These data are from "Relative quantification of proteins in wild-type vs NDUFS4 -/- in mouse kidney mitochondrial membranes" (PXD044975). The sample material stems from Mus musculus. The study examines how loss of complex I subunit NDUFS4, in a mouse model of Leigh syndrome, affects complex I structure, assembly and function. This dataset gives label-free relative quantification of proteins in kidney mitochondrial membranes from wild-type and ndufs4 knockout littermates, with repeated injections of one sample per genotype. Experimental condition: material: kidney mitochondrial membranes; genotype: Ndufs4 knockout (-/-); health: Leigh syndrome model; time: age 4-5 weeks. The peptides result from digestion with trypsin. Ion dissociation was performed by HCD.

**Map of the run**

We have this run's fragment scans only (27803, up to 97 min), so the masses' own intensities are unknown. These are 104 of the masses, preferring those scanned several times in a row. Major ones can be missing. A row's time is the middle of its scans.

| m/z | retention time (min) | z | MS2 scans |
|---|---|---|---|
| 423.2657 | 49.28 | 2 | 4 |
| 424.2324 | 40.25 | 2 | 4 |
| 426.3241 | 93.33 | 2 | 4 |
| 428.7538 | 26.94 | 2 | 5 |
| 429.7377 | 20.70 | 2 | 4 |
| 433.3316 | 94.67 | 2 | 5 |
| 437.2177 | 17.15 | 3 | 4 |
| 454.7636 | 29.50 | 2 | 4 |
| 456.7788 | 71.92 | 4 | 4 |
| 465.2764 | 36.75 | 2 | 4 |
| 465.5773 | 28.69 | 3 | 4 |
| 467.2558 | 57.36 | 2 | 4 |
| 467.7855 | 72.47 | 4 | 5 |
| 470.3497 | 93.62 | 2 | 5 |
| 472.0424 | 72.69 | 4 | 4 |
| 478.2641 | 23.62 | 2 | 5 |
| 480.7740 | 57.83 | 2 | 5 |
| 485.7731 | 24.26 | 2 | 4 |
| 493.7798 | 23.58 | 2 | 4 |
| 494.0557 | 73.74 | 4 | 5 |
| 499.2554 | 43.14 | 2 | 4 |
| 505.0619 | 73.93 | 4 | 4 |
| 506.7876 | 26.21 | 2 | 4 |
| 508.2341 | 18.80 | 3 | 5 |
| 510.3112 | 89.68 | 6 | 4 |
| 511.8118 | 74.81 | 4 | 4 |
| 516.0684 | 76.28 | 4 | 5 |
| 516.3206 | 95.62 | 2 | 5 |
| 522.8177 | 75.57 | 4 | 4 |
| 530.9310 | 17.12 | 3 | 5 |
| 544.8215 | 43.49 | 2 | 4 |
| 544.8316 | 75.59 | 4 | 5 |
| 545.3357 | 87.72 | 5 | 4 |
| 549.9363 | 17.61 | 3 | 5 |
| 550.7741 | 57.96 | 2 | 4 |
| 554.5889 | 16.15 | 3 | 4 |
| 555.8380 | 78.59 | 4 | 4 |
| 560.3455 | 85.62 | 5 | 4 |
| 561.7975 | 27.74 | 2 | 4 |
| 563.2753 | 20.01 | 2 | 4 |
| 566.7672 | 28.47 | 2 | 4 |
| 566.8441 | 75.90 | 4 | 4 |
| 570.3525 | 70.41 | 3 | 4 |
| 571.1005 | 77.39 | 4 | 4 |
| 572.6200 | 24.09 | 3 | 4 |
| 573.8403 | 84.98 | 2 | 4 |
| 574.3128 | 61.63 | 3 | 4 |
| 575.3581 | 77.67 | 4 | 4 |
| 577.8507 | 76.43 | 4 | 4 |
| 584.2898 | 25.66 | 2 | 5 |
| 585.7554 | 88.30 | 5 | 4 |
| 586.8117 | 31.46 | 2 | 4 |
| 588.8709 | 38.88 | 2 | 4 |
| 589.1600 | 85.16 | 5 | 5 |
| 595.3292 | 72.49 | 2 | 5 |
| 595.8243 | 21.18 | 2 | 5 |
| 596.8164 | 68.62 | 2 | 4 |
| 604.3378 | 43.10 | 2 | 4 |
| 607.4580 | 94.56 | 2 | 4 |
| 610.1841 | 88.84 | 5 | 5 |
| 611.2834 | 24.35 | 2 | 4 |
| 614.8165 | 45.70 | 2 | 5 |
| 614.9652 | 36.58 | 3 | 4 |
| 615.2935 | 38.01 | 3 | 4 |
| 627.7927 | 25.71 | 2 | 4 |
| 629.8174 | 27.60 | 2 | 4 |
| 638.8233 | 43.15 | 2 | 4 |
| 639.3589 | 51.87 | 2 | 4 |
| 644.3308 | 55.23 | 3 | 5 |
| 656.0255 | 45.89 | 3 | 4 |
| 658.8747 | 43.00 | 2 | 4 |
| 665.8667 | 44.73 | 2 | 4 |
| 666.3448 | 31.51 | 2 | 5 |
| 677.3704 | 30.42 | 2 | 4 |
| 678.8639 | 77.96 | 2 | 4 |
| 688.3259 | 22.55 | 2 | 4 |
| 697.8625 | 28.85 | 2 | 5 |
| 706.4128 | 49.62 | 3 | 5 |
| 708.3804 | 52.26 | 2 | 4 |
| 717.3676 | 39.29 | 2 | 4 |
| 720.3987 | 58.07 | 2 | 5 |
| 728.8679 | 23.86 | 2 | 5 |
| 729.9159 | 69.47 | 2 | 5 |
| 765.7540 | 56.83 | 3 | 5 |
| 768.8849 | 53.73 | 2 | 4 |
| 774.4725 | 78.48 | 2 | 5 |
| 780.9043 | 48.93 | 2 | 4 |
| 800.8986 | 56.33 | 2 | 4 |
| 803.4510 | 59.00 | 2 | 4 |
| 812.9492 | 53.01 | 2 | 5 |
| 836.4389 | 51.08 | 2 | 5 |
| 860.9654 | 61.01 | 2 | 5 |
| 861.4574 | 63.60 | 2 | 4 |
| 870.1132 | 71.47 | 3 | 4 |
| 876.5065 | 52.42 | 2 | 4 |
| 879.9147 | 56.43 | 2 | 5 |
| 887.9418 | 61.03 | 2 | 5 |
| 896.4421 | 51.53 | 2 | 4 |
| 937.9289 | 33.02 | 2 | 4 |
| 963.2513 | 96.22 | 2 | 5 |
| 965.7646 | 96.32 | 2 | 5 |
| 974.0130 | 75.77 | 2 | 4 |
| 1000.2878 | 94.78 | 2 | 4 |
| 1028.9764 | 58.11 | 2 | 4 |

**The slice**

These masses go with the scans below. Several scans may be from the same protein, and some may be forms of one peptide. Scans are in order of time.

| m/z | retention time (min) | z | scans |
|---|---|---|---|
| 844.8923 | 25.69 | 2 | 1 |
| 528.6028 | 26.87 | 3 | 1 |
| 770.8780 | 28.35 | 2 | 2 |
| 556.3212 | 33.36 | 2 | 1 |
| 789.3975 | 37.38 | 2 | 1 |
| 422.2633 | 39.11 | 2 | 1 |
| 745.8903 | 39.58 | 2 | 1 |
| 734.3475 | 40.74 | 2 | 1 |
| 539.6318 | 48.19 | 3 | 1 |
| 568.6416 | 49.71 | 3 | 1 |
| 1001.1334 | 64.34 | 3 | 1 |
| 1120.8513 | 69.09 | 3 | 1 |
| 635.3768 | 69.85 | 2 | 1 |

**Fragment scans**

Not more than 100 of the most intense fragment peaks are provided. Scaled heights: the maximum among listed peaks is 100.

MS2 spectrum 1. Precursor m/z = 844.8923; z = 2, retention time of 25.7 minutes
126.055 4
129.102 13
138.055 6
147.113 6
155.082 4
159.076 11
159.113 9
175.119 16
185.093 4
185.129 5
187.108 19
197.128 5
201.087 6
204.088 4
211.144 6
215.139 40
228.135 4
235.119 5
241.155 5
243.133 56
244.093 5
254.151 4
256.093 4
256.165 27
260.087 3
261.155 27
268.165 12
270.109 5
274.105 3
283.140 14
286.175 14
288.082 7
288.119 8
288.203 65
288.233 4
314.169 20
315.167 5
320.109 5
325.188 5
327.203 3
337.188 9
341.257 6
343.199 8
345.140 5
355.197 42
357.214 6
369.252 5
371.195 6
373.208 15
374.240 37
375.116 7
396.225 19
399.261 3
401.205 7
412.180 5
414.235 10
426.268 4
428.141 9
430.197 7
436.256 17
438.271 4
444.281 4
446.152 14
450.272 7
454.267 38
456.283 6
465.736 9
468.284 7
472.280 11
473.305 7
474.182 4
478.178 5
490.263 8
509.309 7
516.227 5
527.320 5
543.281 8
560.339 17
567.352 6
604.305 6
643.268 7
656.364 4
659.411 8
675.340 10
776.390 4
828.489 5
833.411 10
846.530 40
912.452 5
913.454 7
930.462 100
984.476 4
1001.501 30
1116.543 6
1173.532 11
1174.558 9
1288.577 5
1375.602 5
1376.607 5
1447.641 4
Best hit: LEASDGDAPGTANSDLR
Match confidence: very high
From: Cadherin-16 (Cdh16, O88338)
What each peak is: y9+ 930.462 | y2+ 288.203 | b2+ 243.133 | a2+ 215.139 | y10+ 1001.501 | b3+ 314.169 | y1+ 175.119 | a4+ 373.208 | a3+ 286.175 | y6+ 675.340 | y8+ 833.411 | y9++ 465.736 | y4+ 490.263 | int. EAS 288.119 | b4+ 401.205 | int. NSDL 430.197 | int. SDGD 375.116 | int. DGD 288.082 | y5+ 604.305 | y13+ 1288.577 | int. EAS-H2O 270.109 | y9-H2O+ 912.452 | y14+ iso1 1376.607 | y14+ 1375.602 | b5+ 516.227 | int. GDA 244.093 | int. ASD-H2O 256.093 | y7+ 776.390 | y10-NH3+ 984.476 | int. SDG 260.087 | int. ASD 274.105

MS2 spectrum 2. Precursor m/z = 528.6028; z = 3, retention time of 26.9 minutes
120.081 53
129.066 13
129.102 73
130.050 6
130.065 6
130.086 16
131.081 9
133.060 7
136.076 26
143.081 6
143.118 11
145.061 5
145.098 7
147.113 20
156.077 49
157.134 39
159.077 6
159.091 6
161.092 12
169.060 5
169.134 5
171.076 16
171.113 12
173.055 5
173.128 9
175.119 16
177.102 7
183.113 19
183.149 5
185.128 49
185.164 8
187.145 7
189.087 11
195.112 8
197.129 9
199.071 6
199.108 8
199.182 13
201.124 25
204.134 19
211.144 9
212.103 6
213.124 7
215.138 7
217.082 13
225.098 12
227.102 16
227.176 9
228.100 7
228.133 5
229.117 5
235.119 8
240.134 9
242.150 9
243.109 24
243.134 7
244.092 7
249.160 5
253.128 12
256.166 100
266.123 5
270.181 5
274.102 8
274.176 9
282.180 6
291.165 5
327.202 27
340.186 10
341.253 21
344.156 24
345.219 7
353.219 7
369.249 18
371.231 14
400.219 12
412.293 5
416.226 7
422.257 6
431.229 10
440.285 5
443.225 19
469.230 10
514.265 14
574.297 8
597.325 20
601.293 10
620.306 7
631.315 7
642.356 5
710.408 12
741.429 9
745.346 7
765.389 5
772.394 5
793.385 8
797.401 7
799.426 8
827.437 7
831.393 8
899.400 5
Best hit: KIEPELEGSSAVTSH
Match confidence: very high
From: Glucose-6-phosphate isomerase (Gpi, P06745)
What each peak is: y1+ 156.077 | y3+ 344.156 | y2+ 243.109 | b5+ 597.325 | y4+ 443.225 | y5+ 514.265 | b3+ 371.231 | y2-H2O+ 225.098 | b6+ 710.408 | y6+ 601.293 | y8+ 745.346 | b3-H2O+ 353.219

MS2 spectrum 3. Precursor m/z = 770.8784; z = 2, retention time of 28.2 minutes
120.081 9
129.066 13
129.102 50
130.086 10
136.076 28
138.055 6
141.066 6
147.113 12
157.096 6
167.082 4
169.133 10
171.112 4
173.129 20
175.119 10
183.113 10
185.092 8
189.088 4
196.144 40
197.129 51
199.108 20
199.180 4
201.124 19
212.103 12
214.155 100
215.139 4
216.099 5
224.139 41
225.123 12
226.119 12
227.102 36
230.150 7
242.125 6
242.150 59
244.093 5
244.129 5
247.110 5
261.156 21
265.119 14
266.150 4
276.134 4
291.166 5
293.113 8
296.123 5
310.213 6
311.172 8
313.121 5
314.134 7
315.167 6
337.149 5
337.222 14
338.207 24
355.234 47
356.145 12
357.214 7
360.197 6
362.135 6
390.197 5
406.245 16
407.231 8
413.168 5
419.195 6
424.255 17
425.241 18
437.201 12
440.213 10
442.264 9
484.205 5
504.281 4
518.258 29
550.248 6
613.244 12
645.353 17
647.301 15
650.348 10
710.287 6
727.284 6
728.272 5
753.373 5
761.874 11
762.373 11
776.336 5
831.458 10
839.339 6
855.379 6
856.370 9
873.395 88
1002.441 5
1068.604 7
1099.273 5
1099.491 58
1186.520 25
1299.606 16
Best hit: QLLSPEPEEGAENK
Match confidence: very high
From: Cadherin-16 (Cdh16, O88338)
What each peak is: a2+ 214.155 | y8+ 873.395 | b2+ 242.150 | y10+ 1099.491 | y1-H2O+ 129.102 | b3+ 355.234 | b2-H2O+ 224.139 | int. PE 227.102 | y5+ 518.258 | y11+ 1186.520 | b3-NH3+ 338.207 | y2+ 261.156 | int. LS-CO 173.129 | int. PE-CO 199.108 | int. LS 201.124 | b4-NH3+ 425.241 | b4-H2O+ 424.255 | y12+ 1299.606 | y6+ 647.301 | b3-H2O+ 337.222 | int. GA 129.066 | y8++ 437.201 | y1+ 147.113 | int. EPE 356.145 | int. PEEGAE 613.244 | b2-NH3+ 225.123 | prec-H2O++ iso1 762.373 | prec-H2O++ 761.874 | int. LS-H2O 183.113 | y1-NH3+ 130.086 | b6-H2O+ 650.348 | y8-NH3+ 856.370 | b4+ 442.264 | int. SP 185.092 | int. SPE 314.134 | int. SP-CO 157.096 | y10++ 550.248 | y8-H2O+ 855.379 | int. EN 244.093 | int. EN-CO 216.099 | y9+ 1002.441 | int. PEEG 413.168 | y2-NH3+ 244.129 | int. PEEGA 484.205 | int. SPE-H2O 296.123 | y7+ 776.336 | y3+ 390.197 | int. SP-H2O 167.082

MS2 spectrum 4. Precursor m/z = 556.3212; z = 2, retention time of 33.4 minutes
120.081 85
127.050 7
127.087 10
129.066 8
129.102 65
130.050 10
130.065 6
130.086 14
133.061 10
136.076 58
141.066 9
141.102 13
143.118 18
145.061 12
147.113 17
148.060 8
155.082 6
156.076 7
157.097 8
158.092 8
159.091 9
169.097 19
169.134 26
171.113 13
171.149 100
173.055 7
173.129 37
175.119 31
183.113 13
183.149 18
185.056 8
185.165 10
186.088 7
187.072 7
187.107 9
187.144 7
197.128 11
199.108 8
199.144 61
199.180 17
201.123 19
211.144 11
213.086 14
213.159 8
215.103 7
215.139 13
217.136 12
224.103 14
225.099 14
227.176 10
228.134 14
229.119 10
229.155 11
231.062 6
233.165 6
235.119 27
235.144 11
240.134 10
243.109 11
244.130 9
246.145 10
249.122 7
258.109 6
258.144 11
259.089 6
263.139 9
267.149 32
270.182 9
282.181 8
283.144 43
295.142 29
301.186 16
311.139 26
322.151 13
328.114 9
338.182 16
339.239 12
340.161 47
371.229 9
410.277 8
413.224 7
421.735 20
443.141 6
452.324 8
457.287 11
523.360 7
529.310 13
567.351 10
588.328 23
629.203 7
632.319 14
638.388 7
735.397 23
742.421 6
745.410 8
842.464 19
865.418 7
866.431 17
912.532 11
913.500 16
Best hit: VVAPLKLDQE
Match confidence: moderate
From: Cadherin-16 (Cdh16, O88338), if the peptide is right
What each peak is: a2+ 171.149 | b2+ 199.144 | y7++ 421.735 | y7+ 842.464 | y8+ 913.500 | y5+ 632.319 | y1-H2O+ 130.050 | b3+ 270.182 | y1+ 148.060 | y6+ 745.410 | y7-NH3++ 413.224 | y2-NH3+ 259.089 | y2-H2O+ 258.109

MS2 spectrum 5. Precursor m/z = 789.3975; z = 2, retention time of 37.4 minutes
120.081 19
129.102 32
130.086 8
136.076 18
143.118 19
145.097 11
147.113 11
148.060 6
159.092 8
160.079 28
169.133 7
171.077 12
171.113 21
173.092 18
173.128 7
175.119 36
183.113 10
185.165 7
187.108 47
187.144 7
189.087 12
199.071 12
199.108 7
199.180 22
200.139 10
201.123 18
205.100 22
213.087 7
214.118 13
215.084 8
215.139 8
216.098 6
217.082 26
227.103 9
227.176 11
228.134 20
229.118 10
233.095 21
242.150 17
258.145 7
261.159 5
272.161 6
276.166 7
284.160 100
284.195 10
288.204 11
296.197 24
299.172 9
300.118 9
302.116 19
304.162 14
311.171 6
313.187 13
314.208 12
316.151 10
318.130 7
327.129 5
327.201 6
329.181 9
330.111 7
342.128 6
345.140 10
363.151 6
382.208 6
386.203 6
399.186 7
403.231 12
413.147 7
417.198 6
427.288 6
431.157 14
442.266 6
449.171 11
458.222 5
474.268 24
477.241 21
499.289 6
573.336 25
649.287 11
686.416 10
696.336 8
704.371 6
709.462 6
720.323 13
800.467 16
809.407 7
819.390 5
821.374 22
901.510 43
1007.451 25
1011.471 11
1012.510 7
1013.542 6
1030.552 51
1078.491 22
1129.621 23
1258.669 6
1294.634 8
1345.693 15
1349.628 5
Best hit: MTSEVETNIVAVER
Match confidence: very high
From: ATP-binding cassette sub-family C member 2 (Abcc2, Q8VI47)
What each peak is: y9+ 1030.552 | y8+ 901.510 | y1+ 175.119 | y5+ 573.336 | y4+ 474.268 | y10+ 1129.621 | a2+ 205.100 | b2+ 233.095 | b3-H2O+ 302.116 | y7+ 800.467 | y12+ 1345.693 | y2+ 304.162 | b4-H2O+ 431.157 | y3+ 403.231 | b4+ 449.171 | int. ETN 345.140 | int. SEV 316.151 | y6+ 686.416 | int. IVA 284.195 | int. TSE-H2O 300.118 | int. TNI 329.181 | b2-H2O+ 215.084 | int. TSE 318.130 | int. TNI-H2O 311.171 | y11+ 1258.669 | y3-NH3+ 386.203 | int. TSEV 417.198 | int. NIV 327.201 | int. ETNI 458.222 | int. ETN-H2O 327.129

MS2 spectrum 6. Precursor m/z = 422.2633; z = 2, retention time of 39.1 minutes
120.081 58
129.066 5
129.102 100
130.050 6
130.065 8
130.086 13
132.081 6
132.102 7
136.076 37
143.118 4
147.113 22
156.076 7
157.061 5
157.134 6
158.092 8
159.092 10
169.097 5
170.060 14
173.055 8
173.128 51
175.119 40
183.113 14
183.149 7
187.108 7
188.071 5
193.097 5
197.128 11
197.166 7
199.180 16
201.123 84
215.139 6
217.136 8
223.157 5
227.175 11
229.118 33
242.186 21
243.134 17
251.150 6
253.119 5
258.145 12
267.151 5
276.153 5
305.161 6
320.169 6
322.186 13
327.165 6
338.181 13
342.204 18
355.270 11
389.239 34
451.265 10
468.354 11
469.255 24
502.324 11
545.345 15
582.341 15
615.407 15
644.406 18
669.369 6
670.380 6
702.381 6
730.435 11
Best hit: LDLLLEK
Match confidence: high
What each peak is: y1-H2O+ 129.102 | a2+ 201.123 | y3+ 389.239 | b2+ 229.118 | y1+ 147.113 | b3+ 342.204 | y5+ 615.407 | y1-NH3+ 130.086 | y2-H2O+ 258.145 | y6+ 730.435 | y4+ 502.324 | y2+ 276.153

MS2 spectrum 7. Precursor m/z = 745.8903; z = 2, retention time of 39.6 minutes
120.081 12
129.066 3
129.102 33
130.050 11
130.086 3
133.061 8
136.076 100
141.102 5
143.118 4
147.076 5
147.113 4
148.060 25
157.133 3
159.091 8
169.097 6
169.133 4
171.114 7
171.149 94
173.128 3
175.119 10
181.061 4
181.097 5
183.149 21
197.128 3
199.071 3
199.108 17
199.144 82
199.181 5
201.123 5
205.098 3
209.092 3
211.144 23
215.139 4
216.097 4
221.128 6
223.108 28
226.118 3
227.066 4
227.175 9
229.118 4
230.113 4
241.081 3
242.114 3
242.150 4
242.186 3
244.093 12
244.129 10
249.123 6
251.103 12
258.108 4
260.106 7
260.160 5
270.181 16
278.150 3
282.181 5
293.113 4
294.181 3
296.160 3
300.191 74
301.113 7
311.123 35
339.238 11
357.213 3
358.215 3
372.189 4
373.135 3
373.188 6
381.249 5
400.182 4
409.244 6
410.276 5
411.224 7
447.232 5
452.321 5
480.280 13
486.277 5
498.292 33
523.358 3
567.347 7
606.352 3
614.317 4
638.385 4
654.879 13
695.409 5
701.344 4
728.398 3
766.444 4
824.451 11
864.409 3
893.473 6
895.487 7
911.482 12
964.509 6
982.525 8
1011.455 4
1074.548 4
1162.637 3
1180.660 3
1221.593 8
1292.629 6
Best hit: VVAPLKLDQESYE
Match confidence: low
From: Cadherin-16 (Cdh16, O88338), if the peptide is right
What each peak is: immonium Y 136.076 | a2+ 171.149 | b2+ 199.144 | y2+ 311.123 | y1+ 148.060 | b3+ 270.181 | int. PLK 339.238 | y1-H2O+ 130.050 | y10+ 1221.593 | int. PLKLD 567.347 | y11+ 1292.629 | int. APL 282.181 | int. PLKLDQ 695.409 | int. APLK 410.276 | int. PLKL 452.321 | int. VAPL 381.249 | y2-H2O+ 293.113 | y8+ 1011.455 | int. DQE 373.135 | b11+ 1180.660 | a3+ 242.186 | b11-H2O+ 1162.637 | int. KLD 357.213

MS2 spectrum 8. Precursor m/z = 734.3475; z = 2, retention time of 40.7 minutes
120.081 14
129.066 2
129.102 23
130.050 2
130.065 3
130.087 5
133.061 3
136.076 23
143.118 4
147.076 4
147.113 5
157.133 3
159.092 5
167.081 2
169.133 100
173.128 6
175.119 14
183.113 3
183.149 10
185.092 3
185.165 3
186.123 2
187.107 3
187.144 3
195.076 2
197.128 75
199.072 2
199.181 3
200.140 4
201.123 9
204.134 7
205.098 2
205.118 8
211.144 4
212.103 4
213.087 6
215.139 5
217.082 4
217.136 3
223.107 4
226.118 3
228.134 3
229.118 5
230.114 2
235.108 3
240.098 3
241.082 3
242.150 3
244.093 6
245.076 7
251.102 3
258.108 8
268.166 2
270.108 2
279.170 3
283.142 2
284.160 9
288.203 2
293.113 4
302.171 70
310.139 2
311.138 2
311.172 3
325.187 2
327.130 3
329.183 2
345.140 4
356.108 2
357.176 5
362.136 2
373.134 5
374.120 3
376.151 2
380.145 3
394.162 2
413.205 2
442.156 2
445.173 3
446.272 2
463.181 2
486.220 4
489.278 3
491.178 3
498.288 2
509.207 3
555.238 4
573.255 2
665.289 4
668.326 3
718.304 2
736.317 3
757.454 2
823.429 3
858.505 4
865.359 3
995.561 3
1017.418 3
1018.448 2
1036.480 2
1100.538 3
Best hit: LDQESYETSIPVS
Match confidence: very high
From: Cadherin-16 (Cdh16, O88338)
What each peak is: y3+ 302.171 | immonium Y 136.076 | y3-H2O+ 284.160 | a2+ 201.123 | y2+ 205.118 | b3+ 357.176 | b2+ 229.118 | int. DQE 373.134 | int. QES 345.140 | b4+ 486.220 | b5-H2O+ 555.238 | b6+ 736.317 | int. QES-H2O 327.130 | y2-H2O+ 187.107 | b7+ 865.359 | int. ESY 380.145 | int. YET 394.162 | int. ESY-H2O 362.136 | b6-H2O+ 718.304 | b5+ 573.255 | int. YET-H2O 376.151 | a3+ 329.183

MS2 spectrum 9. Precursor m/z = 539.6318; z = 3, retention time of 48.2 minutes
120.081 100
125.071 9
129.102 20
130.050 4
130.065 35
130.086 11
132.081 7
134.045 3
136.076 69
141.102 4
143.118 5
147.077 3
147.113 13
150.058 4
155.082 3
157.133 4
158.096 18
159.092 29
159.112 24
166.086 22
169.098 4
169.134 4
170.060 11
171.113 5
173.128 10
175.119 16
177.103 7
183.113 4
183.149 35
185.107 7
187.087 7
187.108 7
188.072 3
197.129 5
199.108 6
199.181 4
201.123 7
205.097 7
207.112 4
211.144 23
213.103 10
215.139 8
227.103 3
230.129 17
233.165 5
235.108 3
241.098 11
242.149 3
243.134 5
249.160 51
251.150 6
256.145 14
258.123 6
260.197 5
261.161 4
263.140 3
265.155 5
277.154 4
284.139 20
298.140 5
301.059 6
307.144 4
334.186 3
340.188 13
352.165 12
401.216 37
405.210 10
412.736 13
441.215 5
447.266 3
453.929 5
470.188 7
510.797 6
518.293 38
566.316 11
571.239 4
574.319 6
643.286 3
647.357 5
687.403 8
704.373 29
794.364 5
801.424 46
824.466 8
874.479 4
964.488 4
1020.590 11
Best hit: WAPLEPVHLAENLK
Match confidence: high
From: Cadherin-16 (Cdh16, O88338)
What each peak is: immonium W 159.092 | y1-H2O+ 129.102 | a2+ 230.129 | y1+ 147.113 | y7++ 412.736 | y9+ 1020.590 | y1-NH3+ 130.086 | y10-H2O++ 566.316 | y7+ 824.466 | y6+ 687.403 | y9++ 510.797 | b2+ 258.123 | y5+ 574.319 | y2+ 260.197 | y12+++ 453.929

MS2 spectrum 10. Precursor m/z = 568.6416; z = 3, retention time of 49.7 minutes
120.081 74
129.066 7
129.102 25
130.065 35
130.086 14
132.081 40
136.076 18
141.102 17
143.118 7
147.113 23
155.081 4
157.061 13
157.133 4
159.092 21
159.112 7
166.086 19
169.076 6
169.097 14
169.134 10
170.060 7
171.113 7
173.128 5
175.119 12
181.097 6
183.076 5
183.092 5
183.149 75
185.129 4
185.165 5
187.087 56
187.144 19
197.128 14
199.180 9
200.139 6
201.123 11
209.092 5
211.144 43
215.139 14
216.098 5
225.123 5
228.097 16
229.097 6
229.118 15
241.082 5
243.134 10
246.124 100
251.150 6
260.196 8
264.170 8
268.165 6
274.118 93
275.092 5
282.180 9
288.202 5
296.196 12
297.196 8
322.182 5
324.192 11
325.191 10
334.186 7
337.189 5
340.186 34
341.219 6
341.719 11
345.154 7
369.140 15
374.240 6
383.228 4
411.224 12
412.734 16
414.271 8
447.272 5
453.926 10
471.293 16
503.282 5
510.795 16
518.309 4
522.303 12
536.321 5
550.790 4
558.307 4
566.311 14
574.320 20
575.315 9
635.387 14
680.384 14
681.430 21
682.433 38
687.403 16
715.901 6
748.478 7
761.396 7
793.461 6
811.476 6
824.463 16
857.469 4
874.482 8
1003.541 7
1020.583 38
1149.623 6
Against scan 9, the neutral mass is about 87.03 Da heavier. The peaks in common include that scan's y2+, y5+, y6+, y7+, y7++, y9+, y9++ and y12+++. Shifted by that mass: scan 9's b2+ to 345.154 (b3+ here).
Best hit: SWAPLEPVHLAENLK
Match confidence: very high
From: Cadherin-16 (Cdh16, O88338)
What each peak is: a2+ 246.124 | b2+ 274.118 | y9+ 1020.583 | int. PLE 340.186 | y1-H2O+ 129.102 | y1+ 147.113 | immonium W 159.092 | y5+ 574.320 | y9++ 510.795 | y6+ 687.403 | y7+ 824.463 | y7++ 412.734 | y1-NH3+ 130.086 | y12++ 680.384 | y10-H2O++ 566.311 | int. APLE 411.224 | y12+++ 453.926 | y10++ 575.315 | int. APL 282.180 | y2+ 260.196 | int. PVH 334.186 | b3+ 345.154 | y10+ 1149.623 | y3+ 374.240 | y13++ 715.901 | int. PVHL 447.272 | y4+ 503.282 | int. PVHLA 518.309

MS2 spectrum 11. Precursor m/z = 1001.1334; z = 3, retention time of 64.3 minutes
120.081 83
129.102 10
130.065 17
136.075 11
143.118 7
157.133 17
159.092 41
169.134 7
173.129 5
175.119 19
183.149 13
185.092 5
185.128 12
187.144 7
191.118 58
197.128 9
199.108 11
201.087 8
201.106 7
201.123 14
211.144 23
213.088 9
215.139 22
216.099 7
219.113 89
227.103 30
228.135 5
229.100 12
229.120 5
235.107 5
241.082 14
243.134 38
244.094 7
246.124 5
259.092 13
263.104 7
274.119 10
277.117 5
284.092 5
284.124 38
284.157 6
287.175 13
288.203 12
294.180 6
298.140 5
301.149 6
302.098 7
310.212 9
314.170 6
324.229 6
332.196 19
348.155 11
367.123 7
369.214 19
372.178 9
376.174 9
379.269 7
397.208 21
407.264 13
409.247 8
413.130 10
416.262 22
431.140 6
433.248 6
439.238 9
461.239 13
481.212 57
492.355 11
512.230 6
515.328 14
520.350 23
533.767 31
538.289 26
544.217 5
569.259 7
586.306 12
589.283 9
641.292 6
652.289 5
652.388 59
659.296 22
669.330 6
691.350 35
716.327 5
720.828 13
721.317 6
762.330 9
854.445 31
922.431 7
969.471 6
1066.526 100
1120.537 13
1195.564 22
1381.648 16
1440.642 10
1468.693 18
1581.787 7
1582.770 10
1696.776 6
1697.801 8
Best hit: FAIEEGDPEGIFDLSWEPDSDHVQLR
Match confidence: very high
From: Cadherin-16 (Cdh16, O88338)
What each peak is: y9+ 1066.526 | b2+ 219.113 | immonium F 120.081 | y5+ 652.388 | a2+ 191.118 | immonium W 159.092 | int. PEG 284.124 | int. IE 243.134 | y7+ 854.445 | y9++ 533.767 | int. PE 227.103 | y3+ 416.262 | y10+ 1195.564 | int. IE-CO 215.139 | int. PEGI 397.208 | y1+ 175.119 | b3+ 332.196 | y12+ 1468.693 | int. AI-CO 157.133 | y11+ 1381.648 | y4+ 515.328 | int. LS 201.123 | int. EE-H2O 241.082 | y19++ 1120.537 | b4+ 461.239 | int. EE 259.092 | int. AI 185.128 | y2+ 288.203 | int. PE-CO 199.108 | int. SW 274.119 | y10-H2O++ 589.283 | int. IEE 372.178 | int. DP 213.088 | b7+ 762.330 | b2-H2O+ 201.106 | int. EGD 302.098 | y15++ 922.431 | int. FD 263.104 | y14+ 1696.776 | int. AIE 314.170 | int. EEGD 431.140 | y8+ 969.471 | int. VQ 228.135 | int. DL 229.120 | int. SW-CO 246.124 | int. FD-CO 235.107 | int. LS-CO 173.129 | int. DP-CO 185.092

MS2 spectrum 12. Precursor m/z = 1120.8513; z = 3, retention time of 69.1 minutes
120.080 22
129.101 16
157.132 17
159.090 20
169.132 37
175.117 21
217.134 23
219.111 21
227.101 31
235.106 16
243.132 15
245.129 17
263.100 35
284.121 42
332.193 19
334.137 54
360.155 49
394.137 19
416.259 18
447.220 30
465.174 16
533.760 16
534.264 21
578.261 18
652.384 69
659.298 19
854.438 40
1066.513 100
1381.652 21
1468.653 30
Compared with scan 11, the neutral mass is about 359.15 Da heavier. The peaks in common include scan 11's y1+, y3+, y5+, y7+, y9+, y9++ and y11+. Moved by the same mass: scan 11's b2+ to 578.261 (b5+ here).
Best hit: LMDFAIEEGDPEGIFDLSWEPDSDHVQLR
Match confidence: high
From: Cadherin-16 (Cdh16, O88338)
What each peak is: y9+ 1066.513 | y5+ 652.384 | int. DFA 334.137 | b3+ 360.155 | int. PEG 284.121 | y7+ 854.438 | int. DF 263.100 | int. PE 227.101 | int. DFAI 447.220 | y12+ 1468.653 | a2+ 217.134 | immonium F 120.080 | y9++ iso1 534.264 | y1+ 175.117 | y11+ 1381.652 | int. FA 219.111 | immonium W 159.090 | int. FAI 332.193 | int. MDF 394.137 | int. PEGIFD 659.298 | y3+ 416.259 | b5+ 578.261 | b2+ 245.129 | y9++ 533.760 | int. DF-CO 235.106 | int. MDFA 465.174 | int. IE 243.132

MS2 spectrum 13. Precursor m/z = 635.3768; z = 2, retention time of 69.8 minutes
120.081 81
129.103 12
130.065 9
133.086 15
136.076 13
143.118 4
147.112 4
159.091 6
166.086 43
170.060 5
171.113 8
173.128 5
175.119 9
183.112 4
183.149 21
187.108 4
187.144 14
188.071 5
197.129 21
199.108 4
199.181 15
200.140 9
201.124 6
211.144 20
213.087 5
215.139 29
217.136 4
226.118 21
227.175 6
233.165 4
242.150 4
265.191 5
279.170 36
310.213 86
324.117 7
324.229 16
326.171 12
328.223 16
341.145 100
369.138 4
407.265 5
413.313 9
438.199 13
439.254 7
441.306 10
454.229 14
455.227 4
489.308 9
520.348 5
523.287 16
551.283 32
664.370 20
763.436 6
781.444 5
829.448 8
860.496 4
Best hit: LTIIPQDPILF
Match confidence: very high
From: ATP-binding cassette sub-family C member 2 (Abcc2, Q8VI47) (or a close relative)
What each peak is: int. PQD 341.145 | b3-H2O+ 310.213 | immonium F 120.081 | y1+ 166.086 | y2+ 279.170 | int. PQDPI 551.283 | b2+ 215.139 | int. IP-CO 183.149 | int. PQ 226.118 | b2-H2O+ 197.129 | int. IP 211.144 | int. PQDPIL 664.370 | b3+ 328.223 | int. IIP 324.229 | int. II-CO 199.181 | a2+ 187.144 | int. IPQD 454.229 | int. PQDP 438.199 | int. DPI 326.171 | b4+ 441.306 | y4+ 489.308 | a4+ 413.313 | y7+ 829.448 | int. DPIL 439.254 | b7-H2O+ 763.436 | int. II 227.175 | int. DP 213.087 | b5-H2O+ 520.348 | b7+ 781.444 | b8-H2O+ 860.496

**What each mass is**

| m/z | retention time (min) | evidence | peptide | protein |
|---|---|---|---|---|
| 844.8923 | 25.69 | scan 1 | LEASDGDAPGTANSDLR | Cdh16 |
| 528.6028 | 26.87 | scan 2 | KIEPELEGSSAVTSH | Gpi |
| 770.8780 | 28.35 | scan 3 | QLLSPEPEEGAENK | Cdh16 |
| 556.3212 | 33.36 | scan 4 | VVAPLKLDQE (uncertain) | Cdh16, if the peptide is right |
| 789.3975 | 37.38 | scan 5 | MTSEVETNIVAVER | Abcc2 |
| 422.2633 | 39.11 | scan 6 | LDLLLEK | - |
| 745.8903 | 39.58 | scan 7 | VVAPLKLDQESYE (only a guess) | Cdh16, if the peptide is right |
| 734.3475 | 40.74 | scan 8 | LDQESYETSIPVS | Cdh16 |
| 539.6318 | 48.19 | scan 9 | WAPLEPVHLAENLK | Cdh16 |
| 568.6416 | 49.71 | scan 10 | SWAPLEPVHLAENLK | Cdh16 |
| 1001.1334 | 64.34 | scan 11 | FAIEEGDPEGIFDLSWEPDSDHVQLR | Cdh16 |
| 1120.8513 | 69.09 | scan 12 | LMDFAIEEGDPEGIFDLSWEPDSDHVQLR | Cdh16 |
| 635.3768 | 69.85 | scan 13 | LTIIPQDPILF | Abcc2 (or a close relative) |

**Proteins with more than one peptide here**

- Scans 1, 3, 8, 9, 10, 11 and 12: 7 peptides of Cadherin-16 (Cdh16, O88338). These scans cover residues 150-166, 239-253, 378-391, 487-515 and 566-578 of its 830 residues. Scans 4 and 7 may belong here too.
- Scans 5 and 13: 2 peptides of ATP-binding cassette sub-family C member 2 (Abcc2, Q8VI47). These scans cover residues 1256-1269 and 1375-1385 of its 1543 residues. 1 of the peptides could also come from a close relative.